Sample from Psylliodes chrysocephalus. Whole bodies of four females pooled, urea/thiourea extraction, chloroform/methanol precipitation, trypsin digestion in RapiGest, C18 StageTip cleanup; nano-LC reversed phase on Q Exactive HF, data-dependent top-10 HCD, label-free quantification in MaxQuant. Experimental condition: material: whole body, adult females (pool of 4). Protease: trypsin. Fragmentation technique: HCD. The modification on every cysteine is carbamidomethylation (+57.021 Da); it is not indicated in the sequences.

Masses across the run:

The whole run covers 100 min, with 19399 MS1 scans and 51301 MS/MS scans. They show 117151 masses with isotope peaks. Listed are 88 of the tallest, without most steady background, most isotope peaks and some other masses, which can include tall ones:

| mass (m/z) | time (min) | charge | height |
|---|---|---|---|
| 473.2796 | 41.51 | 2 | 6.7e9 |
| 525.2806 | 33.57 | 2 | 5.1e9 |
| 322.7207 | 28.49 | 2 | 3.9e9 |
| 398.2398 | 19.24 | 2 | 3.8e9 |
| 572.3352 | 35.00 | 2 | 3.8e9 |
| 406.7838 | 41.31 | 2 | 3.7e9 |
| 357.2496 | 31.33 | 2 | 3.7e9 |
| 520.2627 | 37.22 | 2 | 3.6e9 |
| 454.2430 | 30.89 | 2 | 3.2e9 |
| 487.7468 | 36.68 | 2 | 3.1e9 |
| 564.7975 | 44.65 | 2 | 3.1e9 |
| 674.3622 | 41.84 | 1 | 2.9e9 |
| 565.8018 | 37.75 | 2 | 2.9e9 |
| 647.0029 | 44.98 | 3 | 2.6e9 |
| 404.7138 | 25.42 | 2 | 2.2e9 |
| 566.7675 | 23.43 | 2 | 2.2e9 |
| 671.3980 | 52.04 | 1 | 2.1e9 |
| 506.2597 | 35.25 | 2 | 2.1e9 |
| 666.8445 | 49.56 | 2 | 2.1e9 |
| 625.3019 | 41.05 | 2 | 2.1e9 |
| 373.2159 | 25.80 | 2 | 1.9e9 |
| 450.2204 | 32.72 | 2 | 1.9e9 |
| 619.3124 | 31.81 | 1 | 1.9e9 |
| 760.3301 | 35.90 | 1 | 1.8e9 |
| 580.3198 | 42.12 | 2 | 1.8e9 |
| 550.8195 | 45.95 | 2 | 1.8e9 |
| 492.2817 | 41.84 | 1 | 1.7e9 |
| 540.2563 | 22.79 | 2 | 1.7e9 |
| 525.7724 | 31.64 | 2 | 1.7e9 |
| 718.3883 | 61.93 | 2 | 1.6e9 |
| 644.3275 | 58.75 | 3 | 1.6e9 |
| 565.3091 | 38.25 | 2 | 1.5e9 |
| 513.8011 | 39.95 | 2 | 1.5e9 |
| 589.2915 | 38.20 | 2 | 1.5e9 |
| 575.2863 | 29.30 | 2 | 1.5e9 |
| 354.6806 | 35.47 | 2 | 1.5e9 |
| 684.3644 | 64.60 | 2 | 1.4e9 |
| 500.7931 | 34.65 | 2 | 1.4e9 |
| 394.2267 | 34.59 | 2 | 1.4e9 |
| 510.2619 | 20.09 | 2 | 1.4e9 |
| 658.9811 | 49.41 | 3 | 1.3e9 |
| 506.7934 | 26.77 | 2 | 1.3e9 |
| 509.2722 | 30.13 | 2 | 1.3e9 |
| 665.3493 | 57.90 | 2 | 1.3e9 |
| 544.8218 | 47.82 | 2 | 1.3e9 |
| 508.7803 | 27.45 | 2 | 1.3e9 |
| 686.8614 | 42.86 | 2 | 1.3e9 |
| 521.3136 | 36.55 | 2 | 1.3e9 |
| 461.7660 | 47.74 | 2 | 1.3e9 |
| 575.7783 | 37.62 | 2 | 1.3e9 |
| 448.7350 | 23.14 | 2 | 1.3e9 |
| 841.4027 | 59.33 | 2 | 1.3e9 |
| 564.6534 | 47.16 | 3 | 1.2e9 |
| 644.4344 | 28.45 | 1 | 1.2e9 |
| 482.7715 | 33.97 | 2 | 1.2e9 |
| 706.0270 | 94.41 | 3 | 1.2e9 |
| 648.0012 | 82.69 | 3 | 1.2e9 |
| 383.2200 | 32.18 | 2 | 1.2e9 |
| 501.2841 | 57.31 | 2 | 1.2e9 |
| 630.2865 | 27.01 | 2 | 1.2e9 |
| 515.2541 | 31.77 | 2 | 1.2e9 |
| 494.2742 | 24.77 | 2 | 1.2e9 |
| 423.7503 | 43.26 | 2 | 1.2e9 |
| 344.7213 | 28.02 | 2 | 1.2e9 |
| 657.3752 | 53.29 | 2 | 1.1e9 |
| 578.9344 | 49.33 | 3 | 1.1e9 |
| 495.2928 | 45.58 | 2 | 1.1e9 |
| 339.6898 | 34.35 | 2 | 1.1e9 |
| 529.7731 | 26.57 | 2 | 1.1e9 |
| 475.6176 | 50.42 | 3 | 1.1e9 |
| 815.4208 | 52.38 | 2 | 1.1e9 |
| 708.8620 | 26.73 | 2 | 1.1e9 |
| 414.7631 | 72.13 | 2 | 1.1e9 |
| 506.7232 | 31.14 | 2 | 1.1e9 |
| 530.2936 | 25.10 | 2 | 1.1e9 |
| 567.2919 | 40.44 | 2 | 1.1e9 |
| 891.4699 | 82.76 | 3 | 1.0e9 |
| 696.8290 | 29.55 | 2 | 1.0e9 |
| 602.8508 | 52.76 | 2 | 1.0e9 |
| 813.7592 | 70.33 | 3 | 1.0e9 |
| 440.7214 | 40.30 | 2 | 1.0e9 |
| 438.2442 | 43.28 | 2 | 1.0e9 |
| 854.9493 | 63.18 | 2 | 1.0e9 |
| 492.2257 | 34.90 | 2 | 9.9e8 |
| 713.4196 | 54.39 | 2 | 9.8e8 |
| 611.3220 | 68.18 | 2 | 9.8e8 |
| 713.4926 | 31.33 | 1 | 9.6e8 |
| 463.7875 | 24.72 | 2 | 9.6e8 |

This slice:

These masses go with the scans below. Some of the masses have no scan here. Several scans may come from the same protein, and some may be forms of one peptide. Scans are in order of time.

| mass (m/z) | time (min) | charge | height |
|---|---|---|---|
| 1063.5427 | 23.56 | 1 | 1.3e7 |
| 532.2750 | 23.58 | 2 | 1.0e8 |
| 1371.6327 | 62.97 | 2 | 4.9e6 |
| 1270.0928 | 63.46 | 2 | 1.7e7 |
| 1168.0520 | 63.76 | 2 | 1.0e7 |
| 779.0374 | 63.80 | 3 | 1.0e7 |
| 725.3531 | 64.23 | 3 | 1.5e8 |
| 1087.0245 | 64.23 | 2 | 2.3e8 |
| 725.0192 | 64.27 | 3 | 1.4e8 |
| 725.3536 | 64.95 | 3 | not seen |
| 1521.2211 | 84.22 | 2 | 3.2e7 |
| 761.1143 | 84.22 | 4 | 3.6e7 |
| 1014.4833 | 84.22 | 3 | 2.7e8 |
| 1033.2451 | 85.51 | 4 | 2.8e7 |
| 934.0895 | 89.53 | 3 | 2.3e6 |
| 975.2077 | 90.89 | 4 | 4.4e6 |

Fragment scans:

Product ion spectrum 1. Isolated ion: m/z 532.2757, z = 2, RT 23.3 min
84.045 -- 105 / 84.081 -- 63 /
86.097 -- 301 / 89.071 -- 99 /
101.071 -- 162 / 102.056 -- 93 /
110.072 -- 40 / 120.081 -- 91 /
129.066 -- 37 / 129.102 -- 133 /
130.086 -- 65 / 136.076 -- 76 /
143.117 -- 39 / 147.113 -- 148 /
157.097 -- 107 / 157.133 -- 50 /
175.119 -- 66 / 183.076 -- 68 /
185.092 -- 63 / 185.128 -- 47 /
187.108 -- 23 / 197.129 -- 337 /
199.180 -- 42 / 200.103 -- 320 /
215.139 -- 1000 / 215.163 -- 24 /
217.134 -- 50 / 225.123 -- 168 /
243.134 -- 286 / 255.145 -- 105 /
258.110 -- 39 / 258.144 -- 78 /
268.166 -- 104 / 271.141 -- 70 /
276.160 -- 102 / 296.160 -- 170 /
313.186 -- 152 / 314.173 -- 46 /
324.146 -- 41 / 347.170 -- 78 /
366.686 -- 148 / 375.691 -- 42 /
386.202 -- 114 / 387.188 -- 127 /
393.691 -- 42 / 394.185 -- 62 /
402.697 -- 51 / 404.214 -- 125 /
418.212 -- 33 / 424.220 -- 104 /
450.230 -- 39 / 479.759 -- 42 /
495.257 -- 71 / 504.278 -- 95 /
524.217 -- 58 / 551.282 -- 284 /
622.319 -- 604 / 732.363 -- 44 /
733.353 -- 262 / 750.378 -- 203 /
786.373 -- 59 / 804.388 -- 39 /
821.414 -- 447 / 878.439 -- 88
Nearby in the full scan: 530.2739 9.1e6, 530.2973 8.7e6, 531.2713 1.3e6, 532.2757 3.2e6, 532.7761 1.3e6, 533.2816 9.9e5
Top hit: ELAQAFQEK - 0.99
Annotated peaks: 84.045 -> E-H2O immonium, 84.081 -> K-NH3 immonium, 86.097 -> L/I immonium, 101.071 -> Q immonium, 102.056 -> a1, 120.081 -> F immonium, 129.102 -> y1-H2O, 130.086 -> y1-NH3, 147.113 -> y1, 157.133 -> int(LA-CO), 185.128 -> int(LA), 200.103 -> int(AQ), 215.139 -> a2, 225.123 -> b2-H2O, 243.134 -> b2, 258.110 -> int(QE), 258.144 -> y2-H2O, 271.141 -> int(AQA), 296.160 -> b3-H2O, 313.186 -> int(LAQ), 314.173 -> b3, 347.170 -> int(QAF), 366.686 -> y6-H2O++, 375.691 -> y6++, 386.202 -> y3-H2O, 387.188 -> y3-NH3, 402.697 -> y7-NH3++, 404.214 -> y3, 418.212 -> int(AQAF), 424.220 -> b4-H2O, 495.257 -> b5-H2O, 551.282 -> y4, 622.319 -> y5, 732.363 -> y6-H2O, 733.353 -> y6-NH3, 750.378 -> y6, 804.388 -> y7-NH3, 821.414 -> y7

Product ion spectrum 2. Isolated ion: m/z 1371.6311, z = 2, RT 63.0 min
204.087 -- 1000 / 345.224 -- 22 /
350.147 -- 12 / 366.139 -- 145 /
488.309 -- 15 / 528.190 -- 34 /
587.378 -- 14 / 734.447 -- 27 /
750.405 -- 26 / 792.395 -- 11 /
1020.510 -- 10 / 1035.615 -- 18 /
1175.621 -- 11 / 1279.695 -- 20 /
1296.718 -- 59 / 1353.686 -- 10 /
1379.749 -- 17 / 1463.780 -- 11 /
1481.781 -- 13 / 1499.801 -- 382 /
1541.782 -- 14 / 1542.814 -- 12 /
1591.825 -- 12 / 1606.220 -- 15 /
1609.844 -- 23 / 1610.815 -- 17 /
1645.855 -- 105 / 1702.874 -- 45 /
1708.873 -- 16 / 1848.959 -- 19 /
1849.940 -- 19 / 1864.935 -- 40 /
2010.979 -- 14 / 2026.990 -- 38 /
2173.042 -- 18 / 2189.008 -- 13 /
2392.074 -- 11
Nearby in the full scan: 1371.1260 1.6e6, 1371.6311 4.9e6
Top hit: FN(HexNAc4Hex3Fuc1)STLFVDIIK picked at isotope +1 - 0.90
Annotated peaks: 204.087 -> oxonium HexNAc, 366.139 -> oxonium HexHexNAc, 488.309 -> y4, 528.190 -> oxonium Hex2HexNAc, 587.378 -> y5, 734.447 -> y6, 750.405 -> Y1++, 792.395 -> b7-NH3, 1020.510 -> b9-NH3, 1035.615 -> y9, 1296.718 -> Y0, 1499.801 -> Y1, 1645.855 -> Y1+Fuc, 1702.874 -> Y2, 1848.959 -> Y2+Fuc, 1864.935 -> Y3, 2026.990 -> Y4, 2189.008 -> Y5

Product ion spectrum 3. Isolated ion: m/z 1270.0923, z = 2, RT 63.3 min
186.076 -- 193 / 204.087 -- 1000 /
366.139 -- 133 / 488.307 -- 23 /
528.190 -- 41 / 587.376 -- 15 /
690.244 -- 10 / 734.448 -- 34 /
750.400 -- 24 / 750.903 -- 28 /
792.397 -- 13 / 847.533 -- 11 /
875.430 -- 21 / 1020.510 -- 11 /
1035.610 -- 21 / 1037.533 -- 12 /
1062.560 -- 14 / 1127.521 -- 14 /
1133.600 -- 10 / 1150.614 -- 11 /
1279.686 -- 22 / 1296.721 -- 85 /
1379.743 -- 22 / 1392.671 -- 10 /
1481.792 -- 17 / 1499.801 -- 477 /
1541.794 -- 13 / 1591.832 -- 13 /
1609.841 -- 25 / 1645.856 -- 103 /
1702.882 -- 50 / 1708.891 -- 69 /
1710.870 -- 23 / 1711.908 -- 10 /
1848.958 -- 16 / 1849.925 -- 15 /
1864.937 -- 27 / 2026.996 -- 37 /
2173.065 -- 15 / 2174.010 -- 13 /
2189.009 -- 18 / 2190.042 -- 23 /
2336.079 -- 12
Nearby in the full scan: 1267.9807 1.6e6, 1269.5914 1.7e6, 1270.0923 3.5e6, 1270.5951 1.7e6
Top hit: FN(HexNAc3Hex3Fuc1)STLFVDIIK picked at isotope +1 - 0.90
Annotated peaks: 186.076 -> oxonium HexNAc-H2O, 204.087 -> oxonium HexNAc, 366.139 -> oxonium HexHexNAc, 488.307 -> y4, 528.190 -> oxonium Hex2HexNAc, 587.376 -> y5, 734.448 -> y6, 750.400 -> Y1++, 750.903 -> Y1++ isotope, 792.397 -> b7-NH3, 847.533 -> y7, 1020.510 -> b9-NH3, 1035.610 -> y9, 1037.533 -> b9, 1133.600 -> b10-NH3, 1150.614 -> b10, 1296.721 -> Y0, 1499.801 -> Y1, 1645.856 -> Y1+Fuc, 1702.882 -> Y2, 1848.958 -> Y2+Fuc, 1864.937 -> Y3, 2026.996 -> Y4

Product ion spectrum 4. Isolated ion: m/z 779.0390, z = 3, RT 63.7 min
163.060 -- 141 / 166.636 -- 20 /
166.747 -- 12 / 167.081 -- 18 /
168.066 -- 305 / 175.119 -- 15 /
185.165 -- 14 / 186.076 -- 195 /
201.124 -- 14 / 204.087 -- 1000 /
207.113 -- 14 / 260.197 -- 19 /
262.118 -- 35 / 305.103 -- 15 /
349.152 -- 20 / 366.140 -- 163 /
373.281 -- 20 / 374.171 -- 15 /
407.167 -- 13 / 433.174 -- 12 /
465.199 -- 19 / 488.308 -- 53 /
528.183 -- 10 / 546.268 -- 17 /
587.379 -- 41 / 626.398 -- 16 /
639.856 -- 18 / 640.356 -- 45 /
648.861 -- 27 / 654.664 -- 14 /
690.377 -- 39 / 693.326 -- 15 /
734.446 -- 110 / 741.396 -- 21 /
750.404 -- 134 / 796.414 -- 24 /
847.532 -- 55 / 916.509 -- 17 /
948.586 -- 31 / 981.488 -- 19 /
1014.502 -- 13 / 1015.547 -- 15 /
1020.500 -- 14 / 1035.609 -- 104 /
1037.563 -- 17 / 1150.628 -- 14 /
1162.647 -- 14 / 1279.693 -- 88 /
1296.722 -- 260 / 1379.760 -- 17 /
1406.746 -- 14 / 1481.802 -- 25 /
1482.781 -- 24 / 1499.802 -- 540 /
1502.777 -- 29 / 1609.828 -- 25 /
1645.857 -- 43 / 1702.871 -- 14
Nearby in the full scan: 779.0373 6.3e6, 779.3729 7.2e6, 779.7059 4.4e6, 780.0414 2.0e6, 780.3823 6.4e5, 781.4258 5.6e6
Top hit: FN(HexNAc2Hex3Fuc1)STLFVDIIK - 0.90
Annotated peaks: 168.066 -> oxonium HexNAc-2H2O, 186.076 -> oxonium HexNAc-H2O, 204.087 -> oxonium HexNAc, 260.197 -> y2, 262.118 -> b2, 349.152 -> b3, 366.140 -> oxonium HexHexNAc, 373.281 -> y3, 433.174 -> b4-NH3, 488.308 -> y4, 587.379 -> y5, 648.861 -> Y0++, 693.326 -> b6-NH3, 734.446 -> y6, 750.404 -> Y1++, 847.532 -> y7, 948.586 -> y8, 1020.500 -> b9-NH3, 1035.609 -> y9, 1150.628 -> b10, 1296.722 -> Y0, 1499.802 -> Y1, 1645.857 -> Y1+Fuc, 1702.871 -> Y2

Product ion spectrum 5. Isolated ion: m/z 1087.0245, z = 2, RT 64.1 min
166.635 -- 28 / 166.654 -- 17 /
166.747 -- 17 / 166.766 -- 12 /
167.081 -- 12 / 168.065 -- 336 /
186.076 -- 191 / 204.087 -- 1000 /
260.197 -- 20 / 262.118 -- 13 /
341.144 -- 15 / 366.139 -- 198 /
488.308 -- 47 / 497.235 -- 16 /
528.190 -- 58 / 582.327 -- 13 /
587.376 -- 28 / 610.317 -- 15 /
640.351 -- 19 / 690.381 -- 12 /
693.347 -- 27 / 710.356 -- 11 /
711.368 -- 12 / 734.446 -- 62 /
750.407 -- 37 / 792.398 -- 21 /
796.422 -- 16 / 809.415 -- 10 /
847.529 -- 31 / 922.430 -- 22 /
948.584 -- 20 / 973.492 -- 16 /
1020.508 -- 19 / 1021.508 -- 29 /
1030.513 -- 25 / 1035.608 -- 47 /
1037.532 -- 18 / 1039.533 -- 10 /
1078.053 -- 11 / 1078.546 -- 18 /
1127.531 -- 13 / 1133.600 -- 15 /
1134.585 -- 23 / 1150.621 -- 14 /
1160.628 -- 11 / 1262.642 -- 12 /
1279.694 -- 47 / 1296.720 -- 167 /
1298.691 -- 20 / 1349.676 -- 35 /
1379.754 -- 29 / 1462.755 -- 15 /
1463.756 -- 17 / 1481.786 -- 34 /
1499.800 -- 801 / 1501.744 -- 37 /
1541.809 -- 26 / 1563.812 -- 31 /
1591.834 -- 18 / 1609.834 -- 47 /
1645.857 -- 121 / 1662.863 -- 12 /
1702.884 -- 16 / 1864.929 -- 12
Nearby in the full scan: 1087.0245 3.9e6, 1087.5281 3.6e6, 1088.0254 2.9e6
Top hit: FN(HexNAc2Hex2Fuc1)STLFVDIIK - 0.90
Annotated peaks: 168.065 -> oxonium HexNAc-2H2O, 186.076 -> oxonium HexNAc-H2O, 204.087 -> oxonium HexNAc, 260.197 -> y2, 262.118 -> b2, 366.139 -> oxonium HexHexNAc, 488.308 -> y4, 528.190 -> oxonium Hex2HexNAc, 587.376 -> y5, 710.356 -> b6, 734.446 -> y6, 750.407 -> Y1++, 792.398 -> b7-NH3, 809.415 -> b7, 847.529 -> y7, 948.584 -> y8, 1020.508 -> b9-NH3, 1035.608 -> y9, 1037.532 -> b9, 1150.621 -> b10, 1296.720 -> Y0, 1499.800 -> Y1, 1645.857 -> Y1+Fuc, 1702.884 -> Y2, 1864.929 -> Y3

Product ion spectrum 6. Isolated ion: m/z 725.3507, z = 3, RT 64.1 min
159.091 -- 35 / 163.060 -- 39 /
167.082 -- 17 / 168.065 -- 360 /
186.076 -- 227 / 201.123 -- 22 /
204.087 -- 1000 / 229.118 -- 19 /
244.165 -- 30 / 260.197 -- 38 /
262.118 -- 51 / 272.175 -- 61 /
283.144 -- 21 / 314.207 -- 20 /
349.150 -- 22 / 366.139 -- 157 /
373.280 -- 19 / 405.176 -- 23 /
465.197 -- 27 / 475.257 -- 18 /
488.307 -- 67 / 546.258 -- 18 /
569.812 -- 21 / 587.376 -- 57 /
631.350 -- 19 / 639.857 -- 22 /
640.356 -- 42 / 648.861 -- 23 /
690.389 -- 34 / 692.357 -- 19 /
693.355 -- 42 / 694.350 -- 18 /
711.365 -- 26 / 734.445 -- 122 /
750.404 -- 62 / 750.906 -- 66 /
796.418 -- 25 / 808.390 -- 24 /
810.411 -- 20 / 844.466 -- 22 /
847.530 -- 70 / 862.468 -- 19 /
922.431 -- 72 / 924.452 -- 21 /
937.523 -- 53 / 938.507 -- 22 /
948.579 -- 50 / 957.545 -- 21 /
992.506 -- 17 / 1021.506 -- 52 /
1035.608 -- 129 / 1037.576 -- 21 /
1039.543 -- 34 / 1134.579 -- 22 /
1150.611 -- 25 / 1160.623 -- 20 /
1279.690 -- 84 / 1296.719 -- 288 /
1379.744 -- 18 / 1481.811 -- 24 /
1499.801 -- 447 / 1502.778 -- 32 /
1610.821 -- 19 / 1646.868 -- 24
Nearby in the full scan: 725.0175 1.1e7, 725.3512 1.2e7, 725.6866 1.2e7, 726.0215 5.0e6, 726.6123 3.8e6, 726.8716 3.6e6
Top hit: FN(HexNAc2Hex2Fuc1)STLFVDIIK picked at isotope +1 - 0.90
Annotated peaks: 168.065 -> oxonium HexNAc-2H2O, 186.076 -> oxonium HexNAc-H2O, 201.123 -> int(DI-CO), 204.087 -> oxonium HexNAc, 229.118 -> int(DI), 260.197 -> y2, 262.118 -> b2, 349.150 -> b3, 366.139 -> oxonium HexHexNAc, 373.280 -> y3, 475.257 -> int(LFVD), 488.307 -> y4, 546.258 -> b5-NH3, 587.376 -> y5, 648.861 -> Y0++, 734.445 -> y6, 750.404 -> Y1++, 750.906 -> Y1++ isotope, 847.530 -> y7, 924.452 -> b8, 948.579 -> y8, 1035.608 -> y9, 1150.611 -> b10, 1296.719 -> Y0, 1499.801 -> Y1

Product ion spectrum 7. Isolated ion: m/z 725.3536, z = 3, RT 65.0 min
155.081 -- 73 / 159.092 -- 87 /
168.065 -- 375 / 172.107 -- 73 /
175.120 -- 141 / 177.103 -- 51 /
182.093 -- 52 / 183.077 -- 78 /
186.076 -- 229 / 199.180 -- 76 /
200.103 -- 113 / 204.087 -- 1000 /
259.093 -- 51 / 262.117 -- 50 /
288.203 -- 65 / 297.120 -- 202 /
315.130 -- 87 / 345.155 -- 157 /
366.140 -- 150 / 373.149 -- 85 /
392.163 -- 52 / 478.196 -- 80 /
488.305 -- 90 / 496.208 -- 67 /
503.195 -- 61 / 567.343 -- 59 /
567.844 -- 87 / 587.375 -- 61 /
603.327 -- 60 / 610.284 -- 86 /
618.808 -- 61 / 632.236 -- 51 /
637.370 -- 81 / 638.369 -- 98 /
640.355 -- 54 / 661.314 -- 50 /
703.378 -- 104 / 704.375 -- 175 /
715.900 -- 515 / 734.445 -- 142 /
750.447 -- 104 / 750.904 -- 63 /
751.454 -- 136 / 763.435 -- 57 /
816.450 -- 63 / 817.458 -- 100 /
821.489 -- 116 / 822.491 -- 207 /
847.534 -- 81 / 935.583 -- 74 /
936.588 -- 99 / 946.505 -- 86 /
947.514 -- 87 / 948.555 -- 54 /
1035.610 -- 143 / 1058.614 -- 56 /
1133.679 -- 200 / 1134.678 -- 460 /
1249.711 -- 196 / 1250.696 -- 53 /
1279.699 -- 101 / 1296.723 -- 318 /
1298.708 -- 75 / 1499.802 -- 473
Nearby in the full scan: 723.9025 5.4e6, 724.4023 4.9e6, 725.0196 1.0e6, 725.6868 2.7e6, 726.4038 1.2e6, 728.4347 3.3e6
Top hit: FNSTLFVDIIK carrying about 876 Da of N-glycan of unsettled composition, taking the precursor as the M+1 isotope peak - 0.90
Annotated peaks: 168.065 -> oxonium HexNAc-2H2O, 186.076 -> oxonium HexNAc-H2O, 204.087 -> oxonium HexNAc, 262.117 -> b2, 366.140 -> oxonium HexHexNAc, 488.305 -> y4, 587.375 -> y5, 734.445 -> y6, 847.534 -> y7, 1035.610 -> y9, 1296.723 -> Y0, 1499.802 -> Y1

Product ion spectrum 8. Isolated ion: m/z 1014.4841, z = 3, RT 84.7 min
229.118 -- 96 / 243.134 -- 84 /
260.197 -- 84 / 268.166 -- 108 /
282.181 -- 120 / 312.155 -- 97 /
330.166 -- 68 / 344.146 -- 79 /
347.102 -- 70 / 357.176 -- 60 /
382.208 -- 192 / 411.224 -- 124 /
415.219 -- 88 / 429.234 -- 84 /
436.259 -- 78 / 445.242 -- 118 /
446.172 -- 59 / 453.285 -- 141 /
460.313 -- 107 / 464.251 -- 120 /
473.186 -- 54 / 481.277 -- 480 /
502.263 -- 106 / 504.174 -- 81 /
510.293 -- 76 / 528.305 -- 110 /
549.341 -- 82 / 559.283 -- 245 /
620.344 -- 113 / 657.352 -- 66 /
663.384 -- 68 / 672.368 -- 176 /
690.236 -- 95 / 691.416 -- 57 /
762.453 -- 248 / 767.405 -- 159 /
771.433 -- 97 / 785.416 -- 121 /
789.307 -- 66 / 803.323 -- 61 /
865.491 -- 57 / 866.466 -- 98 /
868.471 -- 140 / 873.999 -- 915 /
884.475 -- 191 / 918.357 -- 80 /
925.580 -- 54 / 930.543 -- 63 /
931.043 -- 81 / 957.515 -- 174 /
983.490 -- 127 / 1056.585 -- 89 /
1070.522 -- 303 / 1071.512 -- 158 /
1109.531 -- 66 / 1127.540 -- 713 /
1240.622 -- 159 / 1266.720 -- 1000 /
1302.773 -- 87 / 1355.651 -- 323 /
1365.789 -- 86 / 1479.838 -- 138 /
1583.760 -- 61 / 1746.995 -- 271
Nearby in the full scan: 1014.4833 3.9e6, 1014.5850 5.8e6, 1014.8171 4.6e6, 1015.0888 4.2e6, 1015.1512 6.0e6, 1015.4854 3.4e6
Top hit: IESVVEQVGECVEDIDLGSDTFCSLIK - 0.99
Annotated peaks: 243.134 -> b2, 260.197 -> y2, 312.155 -> b3-H2O, 330.166 -> b3, 344.146 -> int(VED), 347.102 -> int(GEC), 357.176 -> int(VEQ), 411.224 -> b4-H2O, 415.219 -> int(ESVV), 429.234 -> b4, 446.172 -> int(VGEC), 460.313 -> y4, 473.186 -> int(EDID), 504.174 -> int(CVED), 510.293 -> b5-H2O, 528.305 -> b5, 620.344 -> y5, 657.352 -> b6, 767.405 -> y6, 866.466 -> b8-H2O, 868.471 -> y7, 884.475 -> b8, 983.490 -> y8, 1109.531 -> y10-H2O, 1127.540 -> y10, 1240.622 -> y11, 1355.651 -> y12, 1583.760 -> y14

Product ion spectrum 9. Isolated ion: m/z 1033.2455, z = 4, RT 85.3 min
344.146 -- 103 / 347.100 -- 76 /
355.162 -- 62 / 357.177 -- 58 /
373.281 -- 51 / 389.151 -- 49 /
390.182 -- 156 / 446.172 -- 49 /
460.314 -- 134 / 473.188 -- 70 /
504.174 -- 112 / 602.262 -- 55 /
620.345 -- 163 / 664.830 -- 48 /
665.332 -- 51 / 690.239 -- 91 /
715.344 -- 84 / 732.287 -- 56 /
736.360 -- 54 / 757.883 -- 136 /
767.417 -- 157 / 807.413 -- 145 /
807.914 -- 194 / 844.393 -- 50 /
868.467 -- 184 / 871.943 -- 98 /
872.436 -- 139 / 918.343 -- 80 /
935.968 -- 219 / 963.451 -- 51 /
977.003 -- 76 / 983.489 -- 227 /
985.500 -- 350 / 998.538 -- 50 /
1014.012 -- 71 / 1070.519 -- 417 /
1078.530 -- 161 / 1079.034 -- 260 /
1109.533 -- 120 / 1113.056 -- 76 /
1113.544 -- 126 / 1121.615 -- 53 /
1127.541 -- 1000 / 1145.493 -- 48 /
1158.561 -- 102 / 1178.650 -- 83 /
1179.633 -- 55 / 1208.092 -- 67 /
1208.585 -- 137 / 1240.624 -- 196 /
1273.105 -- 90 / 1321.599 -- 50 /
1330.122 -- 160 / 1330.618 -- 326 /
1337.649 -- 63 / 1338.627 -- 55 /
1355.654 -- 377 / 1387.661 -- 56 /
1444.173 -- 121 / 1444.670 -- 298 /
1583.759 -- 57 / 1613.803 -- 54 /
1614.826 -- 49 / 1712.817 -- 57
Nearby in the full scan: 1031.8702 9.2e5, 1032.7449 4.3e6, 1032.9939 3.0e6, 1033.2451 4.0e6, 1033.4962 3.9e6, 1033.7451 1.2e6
Top hit: TKCPDIENKIESVVEQVGECVEDIDLGSDTFCSLIK picked at isotope +3 - 0.99
Annotated peaks: 344.146 -> int(VED), 347.100 -> int(GEC), 357.177 -> int(IEN), 373.281 -> y3, 389.151 -> int(ECV), 390.182 -> b3, 446.172 -> int(VGEC), 460.314 -> y4, 473.188 -> int(EDID), 504.174 -> int(CVED), 602.262 -> b5, 620.345 -> y5, 664.830 -> b11++, 665.332 -> b11++ isotope, 715.344 -> b6, 757.883 -> b13++, 767.417 -> y6, 807.413 -> b14++, 807.914 -> b14++ isotope, 844.393 -> b7, 868.467 -> y7, 871.943 -> b15++, 935.968 -> b16++, 983.489 -> y8, 985.500 -> b17++, 1014.012 -> b18++, 1070.519 -> y9, 1078.530 -> b19++, 1079.034 -> b19++ isotope, 1109.533 -> y10-H2O, 1127.541 -> y10, 1158.561 -> b20++, 1208.092 -> b21++, 1208.585 -> b21++ isotope, 1240.624 -> y11, 1321.599 -> b23-NH3++, 1330.122 -> b23++, 1330.618 -> b23++ isotope, 1337.649 -> y12-H2O, 1338.627 -> y12-NH3, 1355.654 -> y12, 1444.173 -> b25++, 1444.670 -> b25++ isotope, 1583.759 -> y14, 1613.803 -> b14, 1712.817 -> y15

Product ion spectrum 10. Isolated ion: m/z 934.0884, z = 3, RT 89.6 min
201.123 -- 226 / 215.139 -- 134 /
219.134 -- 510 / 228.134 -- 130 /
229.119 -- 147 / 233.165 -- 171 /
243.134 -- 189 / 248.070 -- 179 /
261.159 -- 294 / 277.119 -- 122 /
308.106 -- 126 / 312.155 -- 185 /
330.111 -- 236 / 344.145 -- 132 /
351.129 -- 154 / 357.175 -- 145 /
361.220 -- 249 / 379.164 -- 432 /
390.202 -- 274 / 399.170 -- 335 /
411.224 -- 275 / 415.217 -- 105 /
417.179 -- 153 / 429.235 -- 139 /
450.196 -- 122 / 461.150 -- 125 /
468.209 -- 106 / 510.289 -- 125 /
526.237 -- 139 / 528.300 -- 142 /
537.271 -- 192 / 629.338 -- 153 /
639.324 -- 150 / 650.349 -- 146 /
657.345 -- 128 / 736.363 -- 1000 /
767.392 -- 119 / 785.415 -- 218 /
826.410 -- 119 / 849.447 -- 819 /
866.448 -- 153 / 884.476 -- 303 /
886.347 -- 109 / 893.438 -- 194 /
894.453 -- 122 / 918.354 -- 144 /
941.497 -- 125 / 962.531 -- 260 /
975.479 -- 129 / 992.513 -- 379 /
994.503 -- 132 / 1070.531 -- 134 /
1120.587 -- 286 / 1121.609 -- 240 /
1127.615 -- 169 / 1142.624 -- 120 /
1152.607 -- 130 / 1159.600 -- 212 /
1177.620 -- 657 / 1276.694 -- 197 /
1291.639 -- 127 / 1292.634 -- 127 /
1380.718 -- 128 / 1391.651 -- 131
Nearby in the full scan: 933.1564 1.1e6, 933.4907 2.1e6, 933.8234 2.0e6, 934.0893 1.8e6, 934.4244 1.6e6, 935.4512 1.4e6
Relative to scan 8, this peptide measures about 241.19 Da lighter. The peaks in common include that scan's b2, b4, b5, b6 and b8. Shifted by that mass: scan 8's y5 to 379.164 (y3 here).
Top hit: IESVVEQVGECVEDIDLGSDTFCSL - 0.99
Annotated peaks: 201.123 -> y2-H2O, 215.139 -> a2, 219.134 -> y2, 243.134 -> b2, 312.155 -> b3-H2O, 344.145 -> int(VED), 357.175 -> int(VEQ), 379.164 -> y3, 411.224 -> b4-H2O, 415.217 -> int(ESVV), 429.235 -> b4, 510.289 -> b5-H2O, 526.237 -> y4, 528.300 -> b5, 657.345 -> b6, 767.392 -> b7-H2O, 785.415 -> b7, 884.476 -> b8, 941.497 -> b9, 1070.531 -> b10

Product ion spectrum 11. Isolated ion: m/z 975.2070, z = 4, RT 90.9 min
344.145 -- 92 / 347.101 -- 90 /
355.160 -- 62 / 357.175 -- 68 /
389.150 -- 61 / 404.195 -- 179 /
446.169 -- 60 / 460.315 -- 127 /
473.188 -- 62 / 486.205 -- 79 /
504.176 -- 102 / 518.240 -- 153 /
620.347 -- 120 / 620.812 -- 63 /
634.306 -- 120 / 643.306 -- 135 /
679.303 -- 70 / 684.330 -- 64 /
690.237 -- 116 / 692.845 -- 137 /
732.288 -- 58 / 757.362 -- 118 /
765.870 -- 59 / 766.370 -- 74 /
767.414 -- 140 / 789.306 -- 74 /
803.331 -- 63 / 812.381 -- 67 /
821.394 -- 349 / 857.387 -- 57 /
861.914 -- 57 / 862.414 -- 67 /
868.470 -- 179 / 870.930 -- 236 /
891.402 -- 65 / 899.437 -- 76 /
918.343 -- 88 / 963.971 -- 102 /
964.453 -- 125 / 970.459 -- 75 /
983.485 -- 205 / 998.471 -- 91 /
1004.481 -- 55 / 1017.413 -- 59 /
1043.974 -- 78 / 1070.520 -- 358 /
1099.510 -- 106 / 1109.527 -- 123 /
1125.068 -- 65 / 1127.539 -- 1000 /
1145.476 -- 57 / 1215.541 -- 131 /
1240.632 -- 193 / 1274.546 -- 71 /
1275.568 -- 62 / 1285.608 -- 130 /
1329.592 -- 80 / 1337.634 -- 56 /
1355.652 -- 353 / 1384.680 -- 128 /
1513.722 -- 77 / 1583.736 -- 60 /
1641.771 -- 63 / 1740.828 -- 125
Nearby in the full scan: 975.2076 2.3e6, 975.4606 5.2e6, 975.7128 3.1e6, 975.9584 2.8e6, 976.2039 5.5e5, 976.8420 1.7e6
Against scan 8, this peptide measures about 856.37 Da heavier. The peaks in common include scan 8's y5, y6, y7, y8, y10, y11, y12 and y14. Shifted by that mass: that scan's b2 to 1099.510 (b9 here), b4 to 1285.608 (b11 here), b5 to 1384.680 (b12 here), b6 to 1513.722 (b13 here), b8 to 1740.828 (b15 here).
Top hit: CPDIENKIESVVEQVGECVEDIDLGSDTFCSLIK - 0.99
Annotated peaks: 344.145 -> int(VED), 347.101 -> int(GEC), 357.175 -> int(IEN), 389.150 -> int(ECV), 446.169 -> int(VGEC), 460.315 -> y4, 473.188 -> int(EDID), 486.205 -> b4, 504.176 -> int(CVED), 620.347 -> y5, 620.812 -> y11++, 634.306 -> b11-H2O++, 643.306 -> b11++, 684.330 -> b12-NH3++, 692.845 -> b12++, 757.362 -> b13++, 767.414 -> y6, 812.381 -> b14-H2O++, 821.394 -> b14++, 857.387 -> b7, 861.914 -> b15-H2O++, 862.414 -> b15-NH3++, 868.470 -> y7, 870.930 -> b15++, 899.437 -> b16++, 963.971 -> b17++, 970.459 -> b8, 983.485 -> y8, 1043.974 -> b18++, 1070.520 -> y9, 1099.510 -> b9, 1109.527 -> y10-H2O, 1127.539 -> y10, 1215.541 -> b21++, 1240.632 -> y11, 1285.608 -> b11, 1329.592 -> b23++, 1337.634 -> y12-H2O, 1355.652 -> y12, 1384.680 -> b12, 1513.722 -> b13, 1583.736 -> y14, 1641.771 -> b14, 1740.828 -> b15

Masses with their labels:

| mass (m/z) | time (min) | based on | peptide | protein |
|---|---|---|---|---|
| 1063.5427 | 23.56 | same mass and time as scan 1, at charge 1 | ELAQAFQEK | Uncharacterized protein (A0A9P0CK82) |
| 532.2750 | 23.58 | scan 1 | ELAQAFQEK | Uncharacterized protein (A0A9P0CK82) |
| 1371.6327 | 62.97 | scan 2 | FN(HexNAc4Hex3Fuc1)STLFVDIIK picked at isotope +1 | Uncharacterized protein (A0A9P0CK82) |
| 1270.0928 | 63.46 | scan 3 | FN(HexNAc3Hex3Fuc1)STLFVDIIK picked at isotope +1 | Uncharacterized protein (A0A9P0CK82) |
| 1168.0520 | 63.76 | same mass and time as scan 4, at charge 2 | FN(HexNAc2Hex3Fuc1)STLFVDIIK | Uncharacterized protein (A0A9P0CK82) |
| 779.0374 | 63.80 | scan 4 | FN(HexNAc2Hex3Fuc1)STLFVDIIK | Uncharacterized protein (A0A9P0CK82) |
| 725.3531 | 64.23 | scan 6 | FN(HexNAc2Hex2Fuc1)STLFVDIIK picked at isotope +1 | Uncharacterized protein (A0A9P0CK82) |
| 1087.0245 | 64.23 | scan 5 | FN(HexNAc2Hex2Fuc1)STLFVDIIK | Uncharacterized protein (A0A9P0CK82) |
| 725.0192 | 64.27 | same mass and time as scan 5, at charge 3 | FN(HexNAc2Hex2Fuc1)STLFVDIIK | Uncharacterized protein (A0A9P0CK82) |
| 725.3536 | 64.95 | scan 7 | FNSTLFVDIIK plus an N-glycan near 876 Da; its composition is open, taking the precursor as the M+1 isotope peak | Uncharacterized protein (A0A9P0CK82) |
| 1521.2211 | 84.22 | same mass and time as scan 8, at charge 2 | IESVVEQVGECVEDIDLGSDTFCSLIK | Uncharacterized protein (A0A9P0CK82) |
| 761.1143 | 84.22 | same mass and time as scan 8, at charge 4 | IESVVEQVGECVEDIDLGSDTFCSLIK | Uncharacterized protein (A0A9P0CK82) |
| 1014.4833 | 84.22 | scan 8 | IESVVEQVGECVEDIDLGSDTFCSLIK | Uncharacterized protein (A0A9P0CK82) |
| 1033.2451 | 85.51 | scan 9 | TKCPDIENKIESVVEQVGECVEDIDLGSDTFCSLIK picked at isotope +3 | Uncharacterized protein (A0A9P0CK82) |
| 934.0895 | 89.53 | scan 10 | IESVVEQVGECVEDIDLGSDTFCSL | Uncharacterized protein (A0A9P0CK82) |
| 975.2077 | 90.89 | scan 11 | CPDIENKIESVVEQVGECVEDIDLGSDTFCSLIK | Uncharacterized protein (A0A9P0CK82) |

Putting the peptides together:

- Scans 1, 2, 3, 4, 5, 6, 7, 8, 9, 10 and 11: 6 peptides of Uncharacterized protein (PSYICH_LOCUS2365, A0A9P0CK82). These scans cover residues 34-53 and 60-95 of its 231 residues.